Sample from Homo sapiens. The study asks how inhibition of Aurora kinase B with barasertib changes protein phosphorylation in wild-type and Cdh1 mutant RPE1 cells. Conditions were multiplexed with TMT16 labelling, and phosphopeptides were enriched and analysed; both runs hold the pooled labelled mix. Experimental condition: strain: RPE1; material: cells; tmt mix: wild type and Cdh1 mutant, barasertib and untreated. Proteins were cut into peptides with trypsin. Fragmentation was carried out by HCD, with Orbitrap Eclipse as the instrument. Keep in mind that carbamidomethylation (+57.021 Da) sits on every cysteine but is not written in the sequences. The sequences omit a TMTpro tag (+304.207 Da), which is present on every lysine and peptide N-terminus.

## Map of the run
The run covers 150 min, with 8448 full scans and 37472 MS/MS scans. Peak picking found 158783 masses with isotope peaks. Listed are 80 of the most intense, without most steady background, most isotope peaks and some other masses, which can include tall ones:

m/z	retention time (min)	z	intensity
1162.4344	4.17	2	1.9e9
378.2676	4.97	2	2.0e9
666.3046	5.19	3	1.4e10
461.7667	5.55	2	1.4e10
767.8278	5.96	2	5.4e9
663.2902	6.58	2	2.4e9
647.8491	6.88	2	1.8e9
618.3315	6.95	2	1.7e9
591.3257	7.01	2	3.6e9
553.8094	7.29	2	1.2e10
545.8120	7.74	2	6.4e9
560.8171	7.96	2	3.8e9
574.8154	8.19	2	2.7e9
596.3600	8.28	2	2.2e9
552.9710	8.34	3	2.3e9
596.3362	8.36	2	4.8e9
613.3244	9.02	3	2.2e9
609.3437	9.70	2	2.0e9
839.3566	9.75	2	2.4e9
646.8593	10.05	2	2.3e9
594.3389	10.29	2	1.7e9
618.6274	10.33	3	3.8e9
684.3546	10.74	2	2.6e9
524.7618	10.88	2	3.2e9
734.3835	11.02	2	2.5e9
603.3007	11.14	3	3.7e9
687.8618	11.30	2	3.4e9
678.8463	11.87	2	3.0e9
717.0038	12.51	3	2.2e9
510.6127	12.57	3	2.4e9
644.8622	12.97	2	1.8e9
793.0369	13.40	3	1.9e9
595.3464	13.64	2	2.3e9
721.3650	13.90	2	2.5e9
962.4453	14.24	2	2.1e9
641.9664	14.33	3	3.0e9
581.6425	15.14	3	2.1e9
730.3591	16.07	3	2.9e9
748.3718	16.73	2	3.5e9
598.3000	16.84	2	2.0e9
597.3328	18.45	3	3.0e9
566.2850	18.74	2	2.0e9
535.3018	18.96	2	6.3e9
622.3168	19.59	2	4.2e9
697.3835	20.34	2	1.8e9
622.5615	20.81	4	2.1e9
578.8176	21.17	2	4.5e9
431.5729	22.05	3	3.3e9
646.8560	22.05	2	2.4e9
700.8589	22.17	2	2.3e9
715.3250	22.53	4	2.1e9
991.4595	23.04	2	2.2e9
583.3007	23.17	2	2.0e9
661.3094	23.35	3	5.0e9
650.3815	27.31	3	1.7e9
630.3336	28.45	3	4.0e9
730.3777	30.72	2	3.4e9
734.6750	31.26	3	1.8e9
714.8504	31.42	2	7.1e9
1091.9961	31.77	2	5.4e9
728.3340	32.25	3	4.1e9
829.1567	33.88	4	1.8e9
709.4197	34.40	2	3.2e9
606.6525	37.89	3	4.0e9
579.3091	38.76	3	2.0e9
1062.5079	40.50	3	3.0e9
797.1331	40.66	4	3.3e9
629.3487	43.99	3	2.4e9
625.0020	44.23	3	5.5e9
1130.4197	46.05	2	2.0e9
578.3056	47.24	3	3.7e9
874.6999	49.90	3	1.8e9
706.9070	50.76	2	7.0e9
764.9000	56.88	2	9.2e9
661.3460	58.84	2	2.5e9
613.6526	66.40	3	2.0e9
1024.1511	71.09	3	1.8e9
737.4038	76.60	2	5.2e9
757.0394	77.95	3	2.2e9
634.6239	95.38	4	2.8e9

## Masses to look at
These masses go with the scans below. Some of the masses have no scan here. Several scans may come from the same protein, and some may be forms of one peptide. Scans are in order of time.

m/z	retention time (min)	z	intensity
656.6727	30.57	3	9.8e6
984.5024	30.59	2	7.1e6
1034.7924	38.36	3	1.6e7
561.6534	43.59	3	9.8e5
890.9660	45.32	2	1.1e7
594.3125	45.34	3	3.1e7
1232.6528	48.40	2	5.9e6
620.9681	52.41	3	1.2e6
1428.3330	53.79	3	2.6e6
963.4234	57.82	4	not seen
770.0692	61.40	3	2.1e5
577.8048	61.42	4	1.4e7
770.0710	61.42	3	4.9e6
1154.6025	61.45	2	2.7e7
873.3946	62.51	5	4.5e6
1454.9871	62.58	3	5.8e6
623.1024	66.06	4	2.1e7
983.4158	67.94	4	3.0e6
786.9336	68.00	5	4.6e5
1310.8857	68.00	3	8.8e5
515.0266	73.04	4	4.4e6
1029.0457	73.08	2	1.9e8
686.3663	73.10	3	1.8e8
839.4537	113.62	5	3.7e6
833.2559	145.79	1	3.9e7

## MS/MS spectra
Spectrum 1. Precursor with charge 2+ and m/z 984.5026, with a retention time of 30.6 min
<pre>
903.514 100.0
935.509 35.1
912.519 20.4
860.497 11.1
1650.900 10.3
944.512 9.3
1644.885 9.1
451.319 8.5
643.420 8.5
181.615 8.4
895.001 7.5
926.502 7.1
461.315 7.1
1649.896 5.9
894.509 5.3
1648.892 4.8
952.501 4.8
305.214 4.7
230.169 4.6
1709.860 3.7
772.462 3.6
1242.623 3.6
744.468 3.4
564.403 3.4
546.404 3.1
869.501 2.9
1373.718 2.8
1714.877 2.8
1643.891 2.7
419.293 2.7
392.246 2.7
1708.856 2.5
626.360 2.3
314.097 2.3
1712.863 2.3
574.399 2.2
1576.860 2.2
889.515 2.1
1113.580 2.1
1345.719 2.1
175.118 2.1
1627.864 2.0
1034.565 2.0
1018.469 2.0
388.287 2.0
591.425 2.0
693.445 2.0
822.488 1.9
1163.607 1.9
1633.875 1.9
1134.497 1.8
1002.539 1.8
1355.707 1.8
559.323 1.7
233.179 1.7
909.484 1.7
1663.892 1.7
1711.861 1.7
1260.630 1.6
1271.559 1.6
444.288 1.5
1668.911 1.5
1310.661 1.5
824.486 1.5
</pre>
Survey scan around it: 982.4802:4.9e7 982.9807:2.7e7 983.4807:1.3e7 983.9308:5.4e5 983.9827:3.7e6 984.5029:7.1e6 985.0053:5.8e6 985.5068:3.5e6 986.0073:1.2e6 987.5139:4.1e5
Peptide call: RIS[Phospho]EM[Oxidation]EEELK
Posterior probability: 99%
Alternative assignments: none close
From: Protein phosphatase 1 regulatory subunit 12A (PPP1R12A, O14974)
Assigned peaks:
mz,ion
305.214,tag ion
451.319,y1
461.315,b1
546.404,a2
564.403,y2
574.399,b2
643.420,b3-H3PO4
693.445,y3
772.462,b4-H3PO4
822.488,y4
935.509,precursor-H3PO4^2
952.501,precursor-CH4SO^2
1034.565,y6-CH4SO
1163.607,y7-CH4SO

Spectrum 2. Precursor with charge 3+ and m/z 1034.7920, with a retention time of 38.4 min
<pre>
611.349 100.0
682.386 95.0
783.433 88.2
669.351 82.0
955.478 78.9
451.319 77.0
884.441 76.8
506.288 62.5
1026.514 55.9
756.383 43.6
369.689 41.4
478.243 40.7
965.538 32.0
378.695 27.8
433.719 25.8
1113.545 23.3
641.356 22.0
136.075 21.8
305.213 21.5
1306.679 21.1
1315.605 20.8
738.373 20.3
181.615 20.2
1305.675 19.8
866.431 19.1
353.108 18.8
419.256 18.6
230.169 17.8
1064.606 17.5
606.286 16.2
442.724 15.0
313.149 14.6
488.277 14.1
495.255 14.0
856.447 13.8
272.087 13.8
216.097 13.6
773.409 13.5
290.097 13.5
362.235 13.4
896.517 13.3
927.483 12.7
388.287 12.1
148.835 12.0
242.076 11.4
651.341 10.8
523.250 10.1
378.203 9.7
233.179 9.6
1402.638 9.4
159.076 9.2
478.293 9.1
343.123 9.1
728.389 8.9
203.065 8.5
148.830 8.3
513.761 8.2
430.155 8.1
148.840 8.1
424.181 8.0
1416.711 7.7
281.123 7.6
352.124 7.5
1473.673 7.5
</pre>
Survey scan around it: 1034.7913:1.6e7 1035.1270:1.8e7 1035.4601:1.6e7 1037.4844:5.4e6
Peptide call: no confident match

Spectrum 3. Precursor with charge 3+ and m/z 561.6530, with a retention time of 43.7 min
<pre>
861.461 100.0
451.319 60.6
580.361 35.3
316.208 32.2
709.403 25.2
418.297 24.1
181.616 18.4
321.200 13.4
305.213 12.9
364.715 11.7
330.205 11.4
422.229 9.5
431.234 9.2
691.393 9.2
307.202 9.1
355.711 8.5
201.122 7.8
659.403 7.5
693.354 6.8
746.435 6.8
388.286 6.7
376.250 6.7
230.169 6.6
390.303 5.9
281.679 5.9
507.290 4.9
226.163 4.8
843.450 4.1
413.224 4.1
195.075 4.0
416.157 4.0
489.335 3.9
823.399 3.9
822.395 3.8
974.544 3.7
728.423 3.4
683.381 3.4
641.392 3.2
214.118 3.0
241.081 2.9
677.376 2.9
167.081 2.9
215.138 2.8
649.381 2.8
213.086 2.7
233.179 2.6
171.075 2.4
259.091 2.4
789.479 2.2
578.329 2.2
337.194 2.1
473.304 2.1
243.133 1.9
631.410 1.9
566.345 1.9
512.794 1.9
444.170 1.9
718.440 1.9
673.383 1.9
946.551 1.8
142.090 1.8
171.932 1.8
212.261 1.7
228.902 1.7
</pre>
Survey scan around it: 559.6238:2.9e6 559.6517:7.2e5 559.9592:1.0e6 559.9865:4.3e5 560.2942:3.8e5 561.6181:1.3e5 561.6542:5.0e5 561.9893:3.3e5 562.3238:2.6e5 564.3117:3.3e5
Peptide call: LAS[Dehydrated]TSDIEEK
Posterior probability: 70%
Alternative assignments: LAST[Dehydrated]SDIEEK 20%
From: Protein phosphatase 1 regulatory subunit 12A (PPP1R12A, O14974)
Assigned peaks under the best match:
mz,ion
171.075,internal S[Dehydrated]T
215.138,internal IE-CO
226.163,y1^2
241.081,internal EE-H2O
243.133,internal IE
259.091,internal EE
281.679,y2-H2O^2
305.213,tag ion
390.303,a1
418.297,b1
451.319,y1
489.335,b2
580.361,y2
631.410,a4
641.392,b4-H2O
659.403,b4
691.393,y3-H2O
709.403,y3
718.440,a5
728.423,b5-H2O
746.435,b5
843.450,b6-H2O
861.461,b6
946.551,a7
974.544,b7

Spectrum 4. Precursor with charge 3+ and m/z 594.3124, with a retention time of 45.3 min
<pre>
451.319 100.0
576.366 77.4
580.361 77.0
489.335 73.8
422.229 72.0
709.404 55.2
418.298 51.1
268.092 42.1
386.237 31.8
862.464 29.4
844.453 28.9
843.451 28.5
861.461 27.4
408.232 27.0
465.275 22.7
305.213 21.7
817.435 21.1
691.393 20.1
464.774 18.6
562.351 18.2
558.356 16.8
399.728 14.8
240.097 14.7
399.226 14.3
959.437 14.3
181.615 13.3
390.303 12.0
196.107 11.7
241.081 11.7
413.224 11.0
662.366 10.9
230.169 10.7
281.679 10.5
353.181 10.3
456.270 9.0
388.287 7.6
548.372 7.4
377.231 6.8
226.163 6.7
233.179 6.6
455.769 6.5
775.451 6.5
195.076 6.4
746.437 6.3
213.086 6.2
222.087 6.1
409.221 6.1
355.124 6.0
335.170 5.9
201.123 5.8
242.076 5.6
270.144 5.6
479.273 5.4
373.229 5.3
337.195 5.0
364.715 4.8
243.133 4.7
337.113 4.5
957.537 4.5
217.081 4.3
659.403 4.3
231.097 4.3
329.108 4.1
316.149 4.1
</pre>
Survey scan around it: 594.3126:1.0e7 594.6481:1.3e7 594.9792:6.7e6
Peptide call: LASTS[Phospho]DIEEK
Posterior probability: 70%
Alternative assignments: LAST[Phospho]SDIEEK 25%
From: Protein phosphatase 1 regulatory subunit 12A (PPP1R12A, O14974)
Assigned peaks under the best match:
mz,ion
226.163,y1^2
243.133,internal IE
281.679,y2-H2O^2
305.213,tag ion
390.303,a1
418.298,b1
451.319,y1
489.335,b2
548.372,a3
558.356,b3-H2O
562.351,y2-H2O
576.366,b3
580.361,y2
659.403,b4-H2O
691.393,y3-H2O
709.404,y3
746.437,b5-H3PO4
861.461,b6-H3PO4
862.464,b6-H3PO4 M+1
959.437,b6

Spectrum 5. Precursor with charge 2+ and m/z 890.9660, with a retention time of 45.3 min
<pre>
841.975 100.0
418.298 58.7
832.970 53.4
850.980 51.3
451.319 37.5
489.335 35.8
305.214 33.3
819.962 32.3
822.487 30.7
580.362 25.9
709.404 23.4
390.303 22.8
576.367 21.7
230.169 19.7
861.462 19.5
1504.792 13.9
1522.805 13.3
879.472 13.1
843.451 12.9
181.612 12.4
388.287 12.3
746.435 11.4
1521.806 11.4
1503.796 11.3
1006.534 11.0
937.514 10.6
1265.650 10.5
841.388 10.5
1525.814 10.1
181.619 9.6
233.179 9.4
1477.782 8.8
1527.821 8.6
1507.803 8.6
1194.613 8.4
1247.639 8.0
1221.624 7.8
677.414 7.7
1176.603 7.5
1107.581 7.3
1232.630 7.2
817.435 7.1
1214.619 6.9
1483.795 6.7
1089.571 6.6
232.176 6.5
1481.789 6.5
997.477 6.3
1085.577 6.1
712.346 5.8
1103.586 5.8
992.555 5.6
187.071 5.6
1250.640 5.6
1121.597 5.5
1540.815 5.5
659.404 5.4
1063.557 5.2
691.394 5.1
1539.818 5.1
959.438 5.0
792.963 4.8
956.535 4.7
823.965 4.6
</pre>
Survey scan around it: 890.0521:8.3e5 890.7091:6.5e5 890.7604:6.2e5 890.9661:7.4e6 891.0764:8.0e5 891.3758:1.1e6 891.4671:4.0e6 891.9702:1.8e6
Peptide call: LASTS[Phospho]DIEEK
Posterior probability: 98%
Alternative assignments: none close
From: Protein phosphatase 1 regulatory subunit 12A (PPP1R12A, O14974)
Assigned peaks:
mz,ion
305.214,tag ion
390.303,a1
418.298,b1
451.319,y1
489.335,b2
576.367,b3
580.362,y2
659.404,b4-H2O
677.414,b4
691.394,y3-H2O
709.404,y3
746.435,b5-H3PO4
822.487,y4
841.975,precursor-H3PO4^2
861.462,b6-H3PO4
937.514,y5
959.438,b6
1006.534,y6-H3PO4
1103.586,b8-H3PO4
1107.581,y7-H3PO4
1194.613,y8-H3PO4
1232.630,b9-H3PO4
1265.650,y9-H3PO4

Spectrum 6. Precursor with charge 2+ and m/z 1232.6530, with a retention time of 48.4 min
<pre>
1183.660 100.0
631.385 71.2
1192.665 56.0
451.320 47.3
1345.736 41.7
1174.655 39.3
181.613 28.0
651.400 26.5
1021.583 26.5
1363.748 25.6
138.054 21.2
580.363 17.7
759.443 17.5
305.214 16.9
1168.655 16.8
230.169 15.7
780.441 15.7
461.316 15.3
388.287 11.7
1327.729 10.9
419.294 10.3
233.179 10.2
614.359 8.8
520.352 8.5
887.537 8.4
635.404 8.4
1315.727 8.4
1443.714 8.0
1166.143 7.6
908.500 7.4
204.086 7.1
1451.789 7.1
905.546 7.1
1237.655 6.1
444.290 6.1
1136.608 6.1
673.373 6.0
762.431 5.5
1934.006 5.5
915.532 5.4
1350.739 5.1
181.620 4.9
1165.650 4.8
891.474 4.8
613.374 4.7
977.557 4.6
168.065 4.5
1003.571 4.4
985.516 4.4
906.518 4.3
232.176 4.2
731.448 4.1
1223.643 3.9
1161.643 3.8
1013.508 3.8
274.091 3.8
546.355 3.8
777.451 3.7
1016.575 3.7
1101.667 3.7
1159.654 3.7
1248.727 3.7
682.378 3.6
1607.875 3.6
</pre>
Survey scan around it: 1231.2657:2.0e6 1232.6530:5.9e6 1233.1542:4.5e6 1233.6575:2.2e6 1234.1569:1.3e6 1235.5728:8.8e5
Peptide call: RST[Phospho]QGVTLTDLQEAEK
Posterior probability: 60%
Alternative assignments: RS[Phospho]TQGVTLTDLQEAEK 40%
From: Protein phosphatase 1 regulatory subunit 12A (PPP1R12A, O14974)
Assigned peaks under the best match:
mz,ion
305.214,tag ion
451.320,y1
461.316,b1
520.352,a2
580.363,y2
631.385,b3-H3PO4
651.400,y3
673.373,b10-H3PO4^2
759.443,b4-H3PO4
762.431,y4-H2O
780.441,y4
891.474,y5-NH3
908.500,y5
915.532,b6-H3PO4
985.516,a6
1003.571,y6-H2O
1013.508,b6
1016.575,b7-H3PO4
1021.583,y6
1136.608,y7
1183.660,precursor-H3PO4^2
1223.643,precursor-H2O^2
1237.655,y8
1345.736,b10-H3PO4
1350.739,y9
1443.714,b10
1451.789,y10
1607.875,y12

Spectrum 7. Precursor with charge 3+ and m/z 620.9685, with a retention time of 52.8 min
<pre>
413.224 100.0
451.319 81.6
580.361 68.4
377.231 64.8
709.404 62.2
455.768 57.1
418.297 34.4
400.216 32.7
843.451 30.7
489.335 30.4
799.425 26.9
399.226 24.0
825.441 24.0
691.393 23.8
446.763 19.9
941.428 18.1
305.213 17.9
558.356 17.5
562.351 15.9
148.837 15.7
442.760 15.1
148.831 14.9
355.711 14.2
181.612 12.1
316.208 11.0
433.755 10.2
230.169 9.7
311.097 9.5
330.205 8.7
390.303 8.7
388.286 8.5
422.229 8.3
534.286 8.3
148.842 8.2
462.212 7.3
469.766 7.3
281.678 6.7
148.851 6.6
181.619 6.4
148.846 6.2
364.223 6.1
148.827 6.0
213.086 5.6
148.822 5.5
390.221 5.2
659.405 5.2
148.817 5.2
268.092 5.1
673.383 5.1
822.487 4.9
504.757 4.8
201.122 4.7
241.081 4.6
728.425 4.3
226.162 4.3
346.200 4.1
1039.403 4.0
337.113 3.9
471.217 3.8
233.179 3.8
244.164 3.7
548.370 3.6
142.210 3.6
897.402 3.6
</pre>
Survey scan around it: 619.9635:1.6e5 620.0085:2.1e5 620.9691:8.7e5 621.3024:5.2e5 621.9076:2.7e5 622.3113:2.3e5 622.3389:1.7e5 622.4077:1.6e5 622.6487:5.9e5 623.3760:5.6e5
Compared with scan 5, this peptide measures about 79.97 Da heavier. Shared peaks include scan 5's b1, b2, y1, y2, y3 and y4. Moved by the same mass: that scan's b6 to 1039.403.
Peptide call: LAS[Phospho]TS[Phospho]DIEEK
Posterior probability: 90%
Alternative assignments: LAST[Phospho]S[Phospho]DIEEK 10%
From: Protein phosphatase 1 regulatory subunit 12A (PPP1R12A, O14974)
Assigned peaks under the best match:
mz,ion
226.162,y1^2
281.678,y2-H2O^2
305.213,tag ion
346.200,y3-H2O^2
390.303,a1
418.297,b1
451.319,y1
489.335,b2
558.356,b3-H3PO4
562.351,y2-H2O
580.361,y2
659.405,b4-H3PO4
691.393,y3-H2O
709.404,y3
822.487,y4
941.428,b6-H3PO4
1039.403,b6

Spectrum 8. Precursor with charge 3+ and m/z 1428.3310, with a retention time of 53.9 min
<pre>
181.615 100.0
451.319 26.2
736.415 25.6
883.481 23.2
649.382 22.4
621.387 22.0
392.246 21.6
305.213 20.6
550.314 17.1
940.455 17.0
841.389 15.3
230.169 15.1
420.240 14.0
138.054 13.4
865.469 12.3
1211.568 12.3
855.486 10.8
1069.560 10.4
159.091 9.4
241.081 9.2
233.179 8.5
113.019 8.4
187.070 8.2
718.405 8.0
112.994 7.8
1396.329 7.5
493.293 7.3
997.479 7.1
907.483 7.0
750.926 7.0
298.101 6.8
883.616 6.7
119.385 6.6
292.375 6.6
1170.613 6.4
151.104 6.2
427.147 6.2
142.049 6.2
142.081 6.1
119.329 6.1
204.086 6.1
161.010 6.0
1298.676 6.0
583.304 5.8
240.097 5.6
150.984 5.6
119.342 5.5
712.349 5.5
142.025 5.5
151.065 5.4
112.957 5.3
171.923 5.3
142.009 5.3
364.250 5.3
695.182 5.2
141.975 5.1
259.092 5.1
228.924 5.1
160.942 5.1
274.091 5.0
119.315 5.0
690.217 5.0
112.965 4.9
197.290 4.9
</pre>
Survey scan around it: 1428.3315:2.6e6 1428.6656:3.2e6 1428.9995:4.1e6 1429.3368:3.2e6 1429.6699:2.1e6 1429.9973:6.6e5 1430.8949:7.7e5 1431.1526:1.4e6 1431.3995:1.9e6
Peptide call: STGVSFWTQDS[Phospho]DENEQEQQSDTEEGSNKK
Posterior probability: 45%
Alternative assignments: STGVSFWTQDSDENEQEQQS[Phospho]DTEEGSNKK 30%; STGVSFWTQDSDENEQEQQSDTEEGS[Phospho]NKK 5%
From: Protein phosphatase 1 regulatory subunit 12A (PPP1R12A, O14974)
Assigned peaks under the best match:
mz,ion
159.091,W immonium
305.213,tag ion
364.250,a1
392.246,b1
451.319,y1
493.293,b2
550.314,b3
621.387,a4
649.382,b4
718.405,b5-H2O
736.415,b5
750.926,y8^2
855.486,a6
865.469,b6-H2O
883.481,b6
883.616,y2
1069.560,b7
1170.613,b8
1298.676,b9

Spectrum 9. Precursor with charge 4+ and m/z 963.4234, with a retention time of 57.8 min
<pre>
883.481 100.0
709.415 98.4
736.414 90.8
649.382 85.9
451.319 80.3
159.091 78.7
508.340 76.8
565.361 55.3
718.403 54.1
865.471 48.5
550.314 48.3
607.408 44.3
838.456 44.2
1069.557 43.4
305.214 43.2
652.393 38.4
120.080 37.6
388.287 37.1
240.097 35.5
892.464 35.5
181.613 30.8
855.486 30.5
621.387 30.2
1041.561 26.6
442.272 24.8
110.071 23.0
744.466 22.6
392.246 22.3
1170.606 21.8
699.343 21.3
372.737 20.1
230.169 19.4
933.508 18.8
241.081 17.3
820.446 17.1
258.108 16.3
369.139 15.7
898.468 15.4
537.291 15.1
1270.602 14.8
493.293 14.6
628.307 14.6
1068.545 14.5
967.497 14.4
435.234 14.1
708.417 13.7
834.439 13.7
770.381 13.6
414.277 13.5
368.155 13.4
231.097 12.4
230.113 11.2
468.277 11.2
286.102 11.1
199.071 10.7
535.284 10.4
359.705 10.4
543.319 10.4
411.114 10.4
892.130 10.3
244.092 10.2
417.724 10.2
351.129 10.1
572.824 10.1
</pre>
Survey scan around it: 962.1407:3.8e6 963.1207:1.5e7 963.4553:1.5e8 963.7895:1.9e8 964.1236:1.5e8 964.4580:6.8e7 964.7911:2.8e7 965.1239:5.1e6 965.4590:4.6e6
Peptide call: STGVSFWTQDS[Phospho]DENEQEQQSDTEEGSNK
Posterior probability: 85%
Alternative assignments: STGVSFWTQDSDENEQEQQS[Phospho]DTEEGSNK 10%
From: Protein phosphatase 1 regulatory subunit 12A (PPP1R12A, O14974)
Assigned peaks under the best match:
mz,ion
120.080,F immonium
159.091,W immonium
230.113,internal TQ
231.097,internal TE
240.097,internal EQ-H2O
244.092,internal QD
258.108,internal EQ
305.214,tag ion
392.246,b1
451.319,y1
493.293,b2
550.314,b3
565.361,y2
621.387,a4
649.382,b4
652.393,y3
708.417,a5
709.415,y4
718.403,b5-H2O
736.414,b5
820.446,y5-H2O
838.456,y5
855.486,a6
865.471,b6-H2O
883.481,b6
967.497,y6
1041.561,a7
1068.545,y7
1069.557,b7
1170.606,b8
1270.602,y9

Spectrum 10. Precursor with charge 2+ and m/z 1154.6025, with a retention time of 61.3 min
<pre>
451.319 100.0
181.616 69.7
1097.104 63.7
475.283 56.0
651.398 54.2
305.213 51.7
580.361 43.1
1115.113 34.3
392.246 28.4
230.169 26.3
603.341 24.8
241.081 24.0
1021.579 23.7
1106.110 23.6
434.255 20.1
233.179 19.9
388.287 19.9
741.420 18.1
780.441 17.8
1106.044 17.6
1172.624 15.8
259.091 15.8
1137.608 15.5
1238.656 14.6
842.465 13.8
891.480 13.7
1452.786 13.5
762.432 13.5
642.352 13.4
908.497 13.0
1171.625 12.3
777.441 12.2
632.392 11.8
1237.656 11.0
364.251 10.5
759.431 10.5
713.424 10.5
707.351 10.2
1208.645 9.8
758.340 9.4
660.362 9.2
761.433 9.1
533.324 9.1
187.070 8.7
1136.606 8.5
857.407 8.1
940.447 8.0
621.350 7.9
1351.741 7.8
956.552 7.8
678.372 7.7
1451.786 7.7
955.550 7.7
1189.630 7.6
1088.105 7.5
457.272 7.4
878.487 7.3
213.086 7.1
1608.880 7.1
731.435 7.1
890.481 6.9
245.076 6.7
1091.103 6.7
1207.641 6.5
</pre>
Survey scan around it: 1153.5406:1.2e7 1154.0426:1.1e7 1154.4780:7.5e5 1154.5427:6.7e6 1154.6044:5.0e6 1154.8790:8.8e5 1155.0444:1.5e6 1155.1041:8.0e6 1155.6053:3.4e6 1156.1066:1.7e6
Peptide call: ST[Phospho]QGVTLTDLQEAEK
Posterior probability: 98%
Alternative assignments: none close
From: Protein phosphatase 1 regulatory subunit 12A (PPP1R12A, O14974)
Assigned peaks:
mz,ion
305.213,tag ion
364.251,a1
392.246,b1
451.319,y1
475.283,b2-H3PO4
580.361,y2
603.341,b3-H3PO4
651.398,y3
660.362,b4-H3PO4
758.340,b4
759.431,b5-H3PO4
762.432,y4-H2O
780.441,y4
857.407,b5
890.481,y5-H2O
891.480,y5-NH3
908.497,y5
940.447,b6-H2O
1021.579,y6
1136.606,y7
1189.630,b9-H3PO4
1237.656,y8
1238.656,y8 M+1
1451.786,y10
1452.786,y10 M+1

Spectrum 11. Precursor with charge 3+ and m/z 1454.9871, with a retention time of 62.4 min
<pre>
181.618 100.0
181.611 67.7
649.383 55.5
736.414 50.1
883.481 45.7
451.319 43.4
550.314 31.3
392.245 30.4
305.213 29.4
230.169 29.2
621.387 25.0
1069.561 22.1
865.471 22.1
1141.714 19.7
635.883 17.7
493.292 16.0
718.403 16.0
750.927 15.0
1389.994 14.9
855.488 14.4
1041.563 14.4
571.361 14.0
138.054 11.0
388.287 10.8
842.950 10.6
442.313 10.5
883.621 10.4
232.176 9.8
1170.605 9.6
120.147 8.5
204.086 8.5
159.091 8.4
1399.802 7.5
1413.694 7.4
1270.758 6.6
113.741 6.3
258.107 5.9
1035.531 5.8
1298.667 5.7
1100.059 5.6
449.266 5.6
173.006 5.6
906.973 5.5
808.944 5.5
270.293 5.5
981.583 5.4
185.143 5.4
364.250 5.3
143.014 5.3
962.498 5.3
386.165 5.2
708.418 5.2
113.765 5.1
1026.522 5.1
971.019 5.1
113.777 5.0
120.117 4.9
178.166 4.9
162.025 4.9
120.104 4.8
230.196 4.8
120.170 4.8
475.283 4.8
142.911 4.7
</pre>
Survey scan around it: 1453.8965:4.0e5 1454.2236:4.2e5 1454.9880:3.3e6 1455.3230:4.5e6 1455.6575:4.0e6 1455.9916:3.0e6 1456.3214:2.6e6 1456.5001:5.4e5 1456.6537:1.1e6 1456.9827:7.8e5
Against scan 9, the neutral mass is about 512.27 Da heavier. The peaks in common include scan 9's b2, b3, b4, b5, b6, b7, b8 and y1.
Peptide call: STGVSFWTQDS[Phospho]DENEQEQQS[Phospho]DTEEGSNKK
Posterior probability: 95%
Alternative assignments: none close
From: Protein phosphatase 1 regulatory subunit 12A (PPP1R12A, O14974)
Assigned peaks:
mz,ion
159.091,W immonium
258.107,internal EQ
305.213,tag ion
364.250,a1
386.165,internal QEQ
392.245,b1
442.313,y2^2
451.319,y1
475.283,b2-H2O
493.292,b2
550.314,b3
571.361,y5^2
621.387,a4
635.883,y6^2
649.383,b4
708.418,a5
718.403,b5-H2O
736.414,b5
750.927,y8^2
842.950,y10-H3PO4^2
855.488,a6
865.471,b6-H2O
883.481,b6
883.621,y2
906.973,y11-H3PO4^2
1035.531,y13-H3PO4^2
1041.563,a7
1069.561,b7
1141.714,y5
1170.605,b8
1270.758,y6
1298.667,b9
1399.802,y7
1413.694,b10

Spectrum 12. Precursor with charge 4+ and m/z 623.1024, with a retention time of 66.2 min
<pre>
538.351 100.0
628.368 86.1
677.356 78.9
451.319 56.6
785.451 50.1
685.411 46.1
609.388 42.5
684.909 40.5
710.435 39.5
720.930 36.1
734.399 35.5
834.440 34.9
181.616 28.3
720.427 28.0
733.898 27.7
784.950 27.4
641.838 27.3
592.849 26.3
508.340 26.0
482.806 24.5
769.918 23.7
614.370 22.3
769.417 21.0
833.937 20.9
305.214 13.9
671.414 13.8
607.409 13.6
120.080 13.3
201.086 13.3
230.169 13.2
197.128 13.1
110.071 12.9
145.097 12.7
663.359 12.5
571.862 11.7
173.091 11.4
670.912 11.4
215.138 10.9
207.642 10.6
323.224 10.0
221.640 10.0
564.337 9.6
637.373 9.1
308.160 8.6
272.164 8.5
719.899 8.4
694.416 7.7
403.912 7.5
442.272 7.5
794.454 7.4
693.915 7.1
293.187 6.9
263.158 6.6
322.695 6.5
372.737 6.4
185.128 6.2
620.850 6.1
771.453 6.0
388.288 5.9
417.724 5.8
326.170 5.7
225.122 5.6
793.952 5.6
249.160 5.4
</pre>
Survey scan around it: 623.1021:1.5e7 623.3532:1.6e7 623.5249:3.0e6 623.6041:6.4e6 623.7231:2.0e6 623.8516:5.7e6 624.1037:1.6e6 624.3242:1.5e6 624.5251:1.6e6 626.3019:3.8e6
Peptide call: KTGS[Phospho]YGALAEITASK
Posterior probability: 75%
Alternative assignments: KT[Phospho]GSYGALAEITASK 20%
From: Protein phosphatase 1 regulatory subunit 12A (PPP1R12A, O14974)
Assigned peaks under the best match:
mz,ion
145.097,internal TA-CO
173.091,internal TA
185.128,internal AL
197.128,internal IT-H2O
201.086,internal AE
215.138,internal IT
305.214,tag ion
451.319,y1
482.806,b4-H3PO4^2
538.351,y2
564.337,b5-H3PO4^2
592.849,b6-H3PO4^2
609.388,y3
628.368,b7-H3PO4^2
641.838,b6^2
677.356,b7^2
684.909,b8-H3PO4^2
685.411,b8-H3PO4^2 M+1
710.435,y4
720.427,b9-H3PO4^2
720.930,b9-H3PO4^2 M+1
733.898,b8^2
734.399,b8^2 M+1
769.417,b9^2
769.918,b9^2 M+1
784.950,b10-H3PO4^2
785.451,b10-H3PO4^2 M+1
833.937,b10^2
834.440,b10^2 M+1

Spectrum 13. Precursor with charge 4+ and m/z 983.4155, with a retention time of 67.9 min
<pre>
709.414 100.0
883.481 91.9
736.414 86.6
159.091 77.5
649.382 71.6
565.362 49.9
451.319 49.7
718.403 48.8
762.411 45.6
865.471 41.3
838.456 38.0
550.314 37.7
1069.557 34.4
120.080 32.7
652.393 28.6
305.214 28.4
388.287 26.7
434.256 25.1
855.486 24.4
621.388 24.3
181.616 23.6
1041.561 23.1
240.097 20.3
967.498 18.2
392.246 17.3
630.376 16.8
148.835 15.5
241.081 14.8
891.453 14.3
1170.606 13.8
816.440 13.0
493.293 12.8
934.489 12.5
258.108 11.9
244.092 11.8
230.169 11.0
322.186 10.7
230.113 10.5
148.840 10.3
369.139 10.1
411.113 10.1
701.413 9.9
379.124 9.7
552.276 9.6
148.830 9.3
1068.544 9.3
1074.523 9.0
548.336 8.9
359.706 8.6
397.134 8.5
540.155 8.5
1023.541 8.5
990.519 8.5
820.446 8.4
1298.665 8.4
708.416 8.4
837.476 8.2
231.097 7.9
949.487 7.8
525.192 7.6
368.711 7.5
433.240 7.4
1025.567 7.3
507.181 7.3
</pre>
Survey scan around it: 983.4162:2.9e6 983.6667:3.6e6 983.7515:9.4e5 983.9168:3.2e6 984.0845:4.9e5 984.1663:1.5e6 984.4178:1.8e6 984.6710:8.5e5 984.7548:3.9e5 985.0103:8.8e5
Relative to scan 9, the neutral mass is about 79.97 Da heavier. Shared peaks include scan 9's b8, y1, y2, y3, y4, y5, y6 and y7.
Peptide call: STGVSFWTQDS[Phospho]DENEQEQQS[Phospho]DTEEGSNK
Posterior probability: 95%
Alternative assignments: none close
From: Protein phosphatase 1 regulatory subunit 12A (PPP1R12A, O14974)
Assigned peaks:
mz,ion
120.080,F immonium
159.091,W immonium
230.113,internal TQ
231.097,internal TE
240.097,internal EQ-H2O
244.092,internal QD
258.108,internal EQ
305.214,tag ion
392.246,b1
451.319,y1
493.293,b2
548.336,y2-NH3
550.314,b3
565.362,y2
621.388,a4
649.382,b4
652.393,y3
708.416,a5
709.414,y4
718.403,b5-H2O
736.414,b5
820.446,y5-H2O
838.456,y5
855.486,a6
865.471,b6-H2O
883.481,b6
949.487,y6-H2O
967.498,y6
1041.561,a7
1068.544,y7
1069.557,b7
1170.606,b8
1298.665,b9

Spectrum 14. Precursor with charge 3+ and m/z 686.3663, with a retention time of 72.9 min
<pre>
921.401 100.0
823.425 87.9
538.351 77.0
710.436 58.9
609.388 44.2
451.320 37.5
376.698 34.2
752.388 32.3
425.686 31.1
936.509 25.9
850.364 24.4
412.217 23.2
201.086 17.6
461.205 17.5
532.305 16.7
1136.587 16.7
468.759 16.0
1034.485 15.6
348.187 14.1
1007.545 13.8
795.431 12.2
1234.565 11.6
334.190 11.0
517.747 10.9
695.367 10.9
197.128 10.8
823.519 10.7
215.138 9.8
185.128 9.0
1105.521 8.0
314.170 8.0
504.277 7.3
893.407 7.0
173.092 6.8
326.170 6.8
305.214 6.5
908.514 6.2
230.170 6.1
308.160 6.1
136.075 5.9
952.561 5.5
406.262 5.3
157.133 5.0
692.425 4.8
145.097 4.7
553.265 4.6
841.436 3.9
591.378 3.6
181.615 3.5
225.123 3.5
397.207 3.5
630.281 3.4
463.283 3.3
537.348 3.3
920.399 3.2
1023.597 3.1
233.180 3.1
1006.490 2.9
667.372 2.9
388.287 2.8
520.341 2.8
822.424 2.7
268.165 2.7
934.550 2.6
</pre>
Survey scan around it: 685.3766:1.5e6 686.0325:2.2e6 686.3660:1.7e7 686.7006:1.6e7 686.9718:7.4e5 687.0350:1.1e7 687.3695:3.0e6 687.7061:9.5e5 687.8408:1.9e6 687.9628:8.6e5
Peptide call: TGS[Phospho]YGALAEITASK
Posterior probability: 99%
Alternative assignments: none close
From: Protein phosphatase 1 regulatory subunit 12A (PPP1R12A, O14974)
Assigned peaks:
mz,ion
136.075,Y immonium
145.097,internal TA-CO
157.133,internal AL-CO
173.092,internal TA
185.128,internal AL
197.128,internal IT-H2O
201.086,internal AE
215.138,internal IT
305.214,tag ion
314.170,internal LAE
406.262,b1
451.320,y1
463.283,b2
520.341,y2-H2O
532.305,b3-H3PO4
538.351,y2
591.378,y3-H2O
609.388,y3
630.281,b3
692.425,y4-H2O
695.367,b4-H3PO4
710.436,y4
752.388,b5-H3PO4
823.425,b6-H3PO4
823.519,y5
850.364,b5
893.407,a6
921.401,b6
934.550,y6-H2O
936.509,b7-H3PO4
952.561,y6
1006.490,a7
1007.545,b8-H3PO4
1023.597,y7
1034.485,b7
1105.521,b8
1136.587,b9-H3PO4
1234.565,b9

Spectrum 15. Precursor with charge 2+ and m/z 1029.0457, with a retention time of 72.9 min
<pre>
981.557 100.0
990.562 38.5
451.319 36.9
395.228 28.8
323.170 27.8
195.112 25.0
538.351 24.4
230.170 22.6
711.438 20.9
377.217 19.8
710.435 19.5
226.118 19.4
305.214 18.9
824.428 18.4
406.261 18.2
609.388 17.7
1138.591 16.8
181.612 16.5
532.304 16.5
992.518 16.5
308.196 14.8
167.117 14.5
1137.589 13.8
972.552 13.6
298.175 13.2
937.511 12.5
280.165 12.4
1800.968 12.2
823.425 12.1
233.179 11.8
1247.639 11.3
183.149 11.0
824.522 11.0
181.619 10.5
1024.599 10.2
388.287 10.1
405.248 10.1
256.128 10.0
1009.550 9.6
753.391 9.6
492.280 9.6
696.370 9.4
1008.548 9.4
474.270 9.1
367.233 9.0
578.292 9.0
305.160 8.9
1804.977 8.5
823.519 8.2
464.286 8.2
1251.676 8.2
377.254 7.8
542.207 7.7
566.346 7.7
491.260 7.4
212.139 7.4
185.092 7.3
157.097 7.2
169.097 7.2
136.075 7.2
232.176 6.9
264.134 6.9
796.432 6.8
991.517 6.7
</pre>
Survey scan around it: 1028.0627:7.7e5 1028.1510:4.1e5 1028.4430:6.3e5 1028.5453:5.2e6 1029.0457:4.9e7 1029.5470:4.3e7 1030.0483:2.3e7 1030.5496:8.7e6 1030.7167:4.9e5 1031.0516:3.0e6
Same neutral mass as scan 14, in a different charge state and at about the same time. The peaks in common include that scan's b1, y1, y2, y3, y4 and y5.
Peptide call: TGS[Phospho]YGALAEITASK
Posterior probability: 98%
Alternative assignments: none close
From: Protein phosphatase 1 regulatory subunit 12A (PPP1R12A, O14974)
Assigned peaks:
mz,ion
136.075,Y immonium
305.214,tag ion
406.261,b1
451.319,y1
532.304,b3-H3PO4
538.351,y2
609.388,y3
710.435,y4
823.425,b6-H3PO4
823.519,y5

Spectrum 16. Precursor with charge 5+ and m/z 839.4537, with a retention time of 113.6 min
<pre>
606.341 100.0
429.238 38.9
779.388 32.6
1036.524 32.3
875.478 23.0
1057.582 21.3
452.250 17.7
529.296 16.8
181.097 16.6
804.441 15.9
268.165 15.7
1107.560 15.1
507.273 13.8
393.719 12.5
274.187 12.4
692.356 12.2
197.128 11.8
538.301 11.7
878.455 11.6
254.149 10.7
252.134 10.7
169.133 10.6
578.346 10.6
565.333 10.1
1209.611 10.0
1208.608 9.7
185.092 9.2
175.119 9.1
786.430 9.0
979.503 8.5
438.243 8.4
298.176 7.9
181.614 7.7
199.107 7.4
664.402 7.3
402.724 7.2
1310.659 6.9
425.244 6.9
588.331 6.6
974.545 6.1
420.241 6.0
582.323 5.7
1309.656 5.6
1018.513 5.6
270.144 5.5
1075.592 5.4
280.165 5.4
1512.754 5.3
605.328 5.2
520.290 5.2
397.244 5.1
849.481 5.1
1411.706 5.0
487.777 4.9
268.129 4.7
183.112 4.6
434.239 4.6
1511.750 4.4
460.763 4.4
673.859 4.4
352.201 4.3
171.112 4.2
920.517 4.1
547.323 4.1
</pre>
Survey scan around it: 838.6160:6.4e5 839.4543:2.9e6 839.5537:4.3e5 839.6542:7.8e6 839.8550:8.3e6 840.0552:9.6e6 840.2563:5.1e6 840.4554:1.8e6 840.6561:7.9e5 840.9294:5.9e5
Peptide call: DSVPTAVTIPVAPTVVNAAASTTTLTTTTAGTVSSTTEVR
Posterior probability: 90%
Alternative assignments: none close
From: Protein phosphatase 1 regulatory subunit 12A (PPP1R12A, O14974)
Assigned peaks:
mz,ion
169.133,internal VP-CO
171.112,internal AV
175.119,y1
181.097,internal PT-H2O
197.128,internal VP
199.107,internal PT
252.134,internal PTA-H2O
268.165,internal PVA
270.144,internal PTA
274.187,y2
280.165,internal VPT-H2O
298.176,internal VPT
397.244,internal PTVV
420.241,b1
507.273,b2
565.333,internal PVAPTV
578.346,a3
582.323,internal PTVVNA
588.331,b3-H2O
605.328,y5
606.341,b3
692.356,y6
779.388,y7
786.430,b5-H2O
804.441,b5
875.478,b6
878.455,y8
974.545,b7
979.503,y9
1018.513,y10-H2O
1036.524,y10
1057.582,b8-H2O
1075.592,b8
1107.560,y11
1208.608,y12
1209.611,y12 M+1
1309.656,y13
1310.659,y13 M+1
1511.750,y15
1512.754,y15 M+1

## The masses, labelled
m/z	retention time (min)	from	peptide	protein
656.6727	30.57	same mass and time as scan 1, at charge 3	RIS[Phospho]EM[Oxidation]EEELK	PPP1R12A
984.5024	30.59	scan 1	RIS[Phospho]EM[Oxidation]EEELK	PPP1R12A
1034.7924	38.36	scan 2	not assigned	-
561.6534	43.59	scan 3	LAS[Dehydrated]TSDIEEK (site uncertain)	PPP1R12A
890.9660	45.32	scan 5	LASTS[Phospho]DIEEK	PPP1R12A
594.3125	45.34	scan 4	LASTS[Phospho]DIEEK (site uncertain)	PPP1R12A
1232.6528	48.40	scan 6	RST[Phospho]QGVTLTDLQEAEK (site uncertain)	PPP1R12A
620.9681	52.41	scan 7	LAS[Phospho]TS[Phospho]DIEEK (site uncertain)	PPP1R12A
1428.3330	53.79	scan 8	STGVSFWTQDS[Phospho]DENEQEQQSDTEEGSNKK (site uncertain)	PPP1R12A
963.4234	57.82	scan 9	STGVSFWTQDS[Phospho]DENEQEQQSDTEEGSNK (site uncertain)	PPP1R12A
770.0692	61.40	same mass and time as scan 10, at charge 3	ST[Phospho]QGVTLTDLQEAEK	PPP1R12A
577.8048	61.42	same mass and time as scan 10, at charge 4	ST[Phospho]QGVTLTDLQEAEK	PPP1R12A
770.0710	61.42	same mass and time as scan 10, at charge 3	ST[Phospho]QGVTLTDLQEAEK	PPP1R12A
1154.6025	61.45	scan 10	ST[Phospho]QGVTLTDLQEAEK	PPP1R12A
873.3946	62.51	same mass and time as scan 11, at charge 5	STGVSFWTQDS[Phospho]DENEQEQQS[Phospho]DTEEGSNKK	PPP1R12A
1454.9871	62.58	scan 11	STGVSFWTQDS[Phospho]DENEQEQQS[Phospho]DTEEGSNKK	PPP1R12A
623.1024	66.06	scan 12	KTGS[Phospho]YGALAEITASK (site uncertain)	PPP1R12A
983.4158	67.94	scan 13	STGVSFWTQDS[Phospho]DENEQEQQS[Phospho]DTEEGSNK	PPP1R12A
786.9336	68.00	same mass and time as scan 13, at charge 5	STGVSFWTQDS[Phospho]DENEQEQQS[Phospho]DTEEGSNK	PPP1R12A
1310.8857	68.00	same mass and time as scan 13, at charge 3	STGVSFWTQDS[Phospho]DENEQEQQS[Phospho]DTEEGSNK	PPP1R12A
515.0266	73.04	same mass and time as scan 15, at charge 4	TGS[Phospho]YGALAEITASK	PPP1R12A
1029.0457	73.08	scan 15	TGS[Phospho]YGALAEITASK	PPP1R12A
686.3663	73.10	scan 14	TGS[Phospho]YGALAEITASK	PPP1R12A
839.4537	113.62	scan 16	DSVPTAVTIPVAPTVVNAAASTTTLTTTTAGTVSSTTEVR	PPP1R12A
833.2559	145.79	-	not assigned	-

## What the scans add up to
- Scans 1, 3, 4, 5, 6, 7, 8, 9, 10, 11, 12, 13, 14, 15 and 16: 9 peptides of Protein phosphatase 1 regulatory subunit 12A (PPP1R12A, O14974). These scans cover residues 442-456, 505-514, 624-663, 694-709, 852-880 and 993-1002 of its 1030 residues.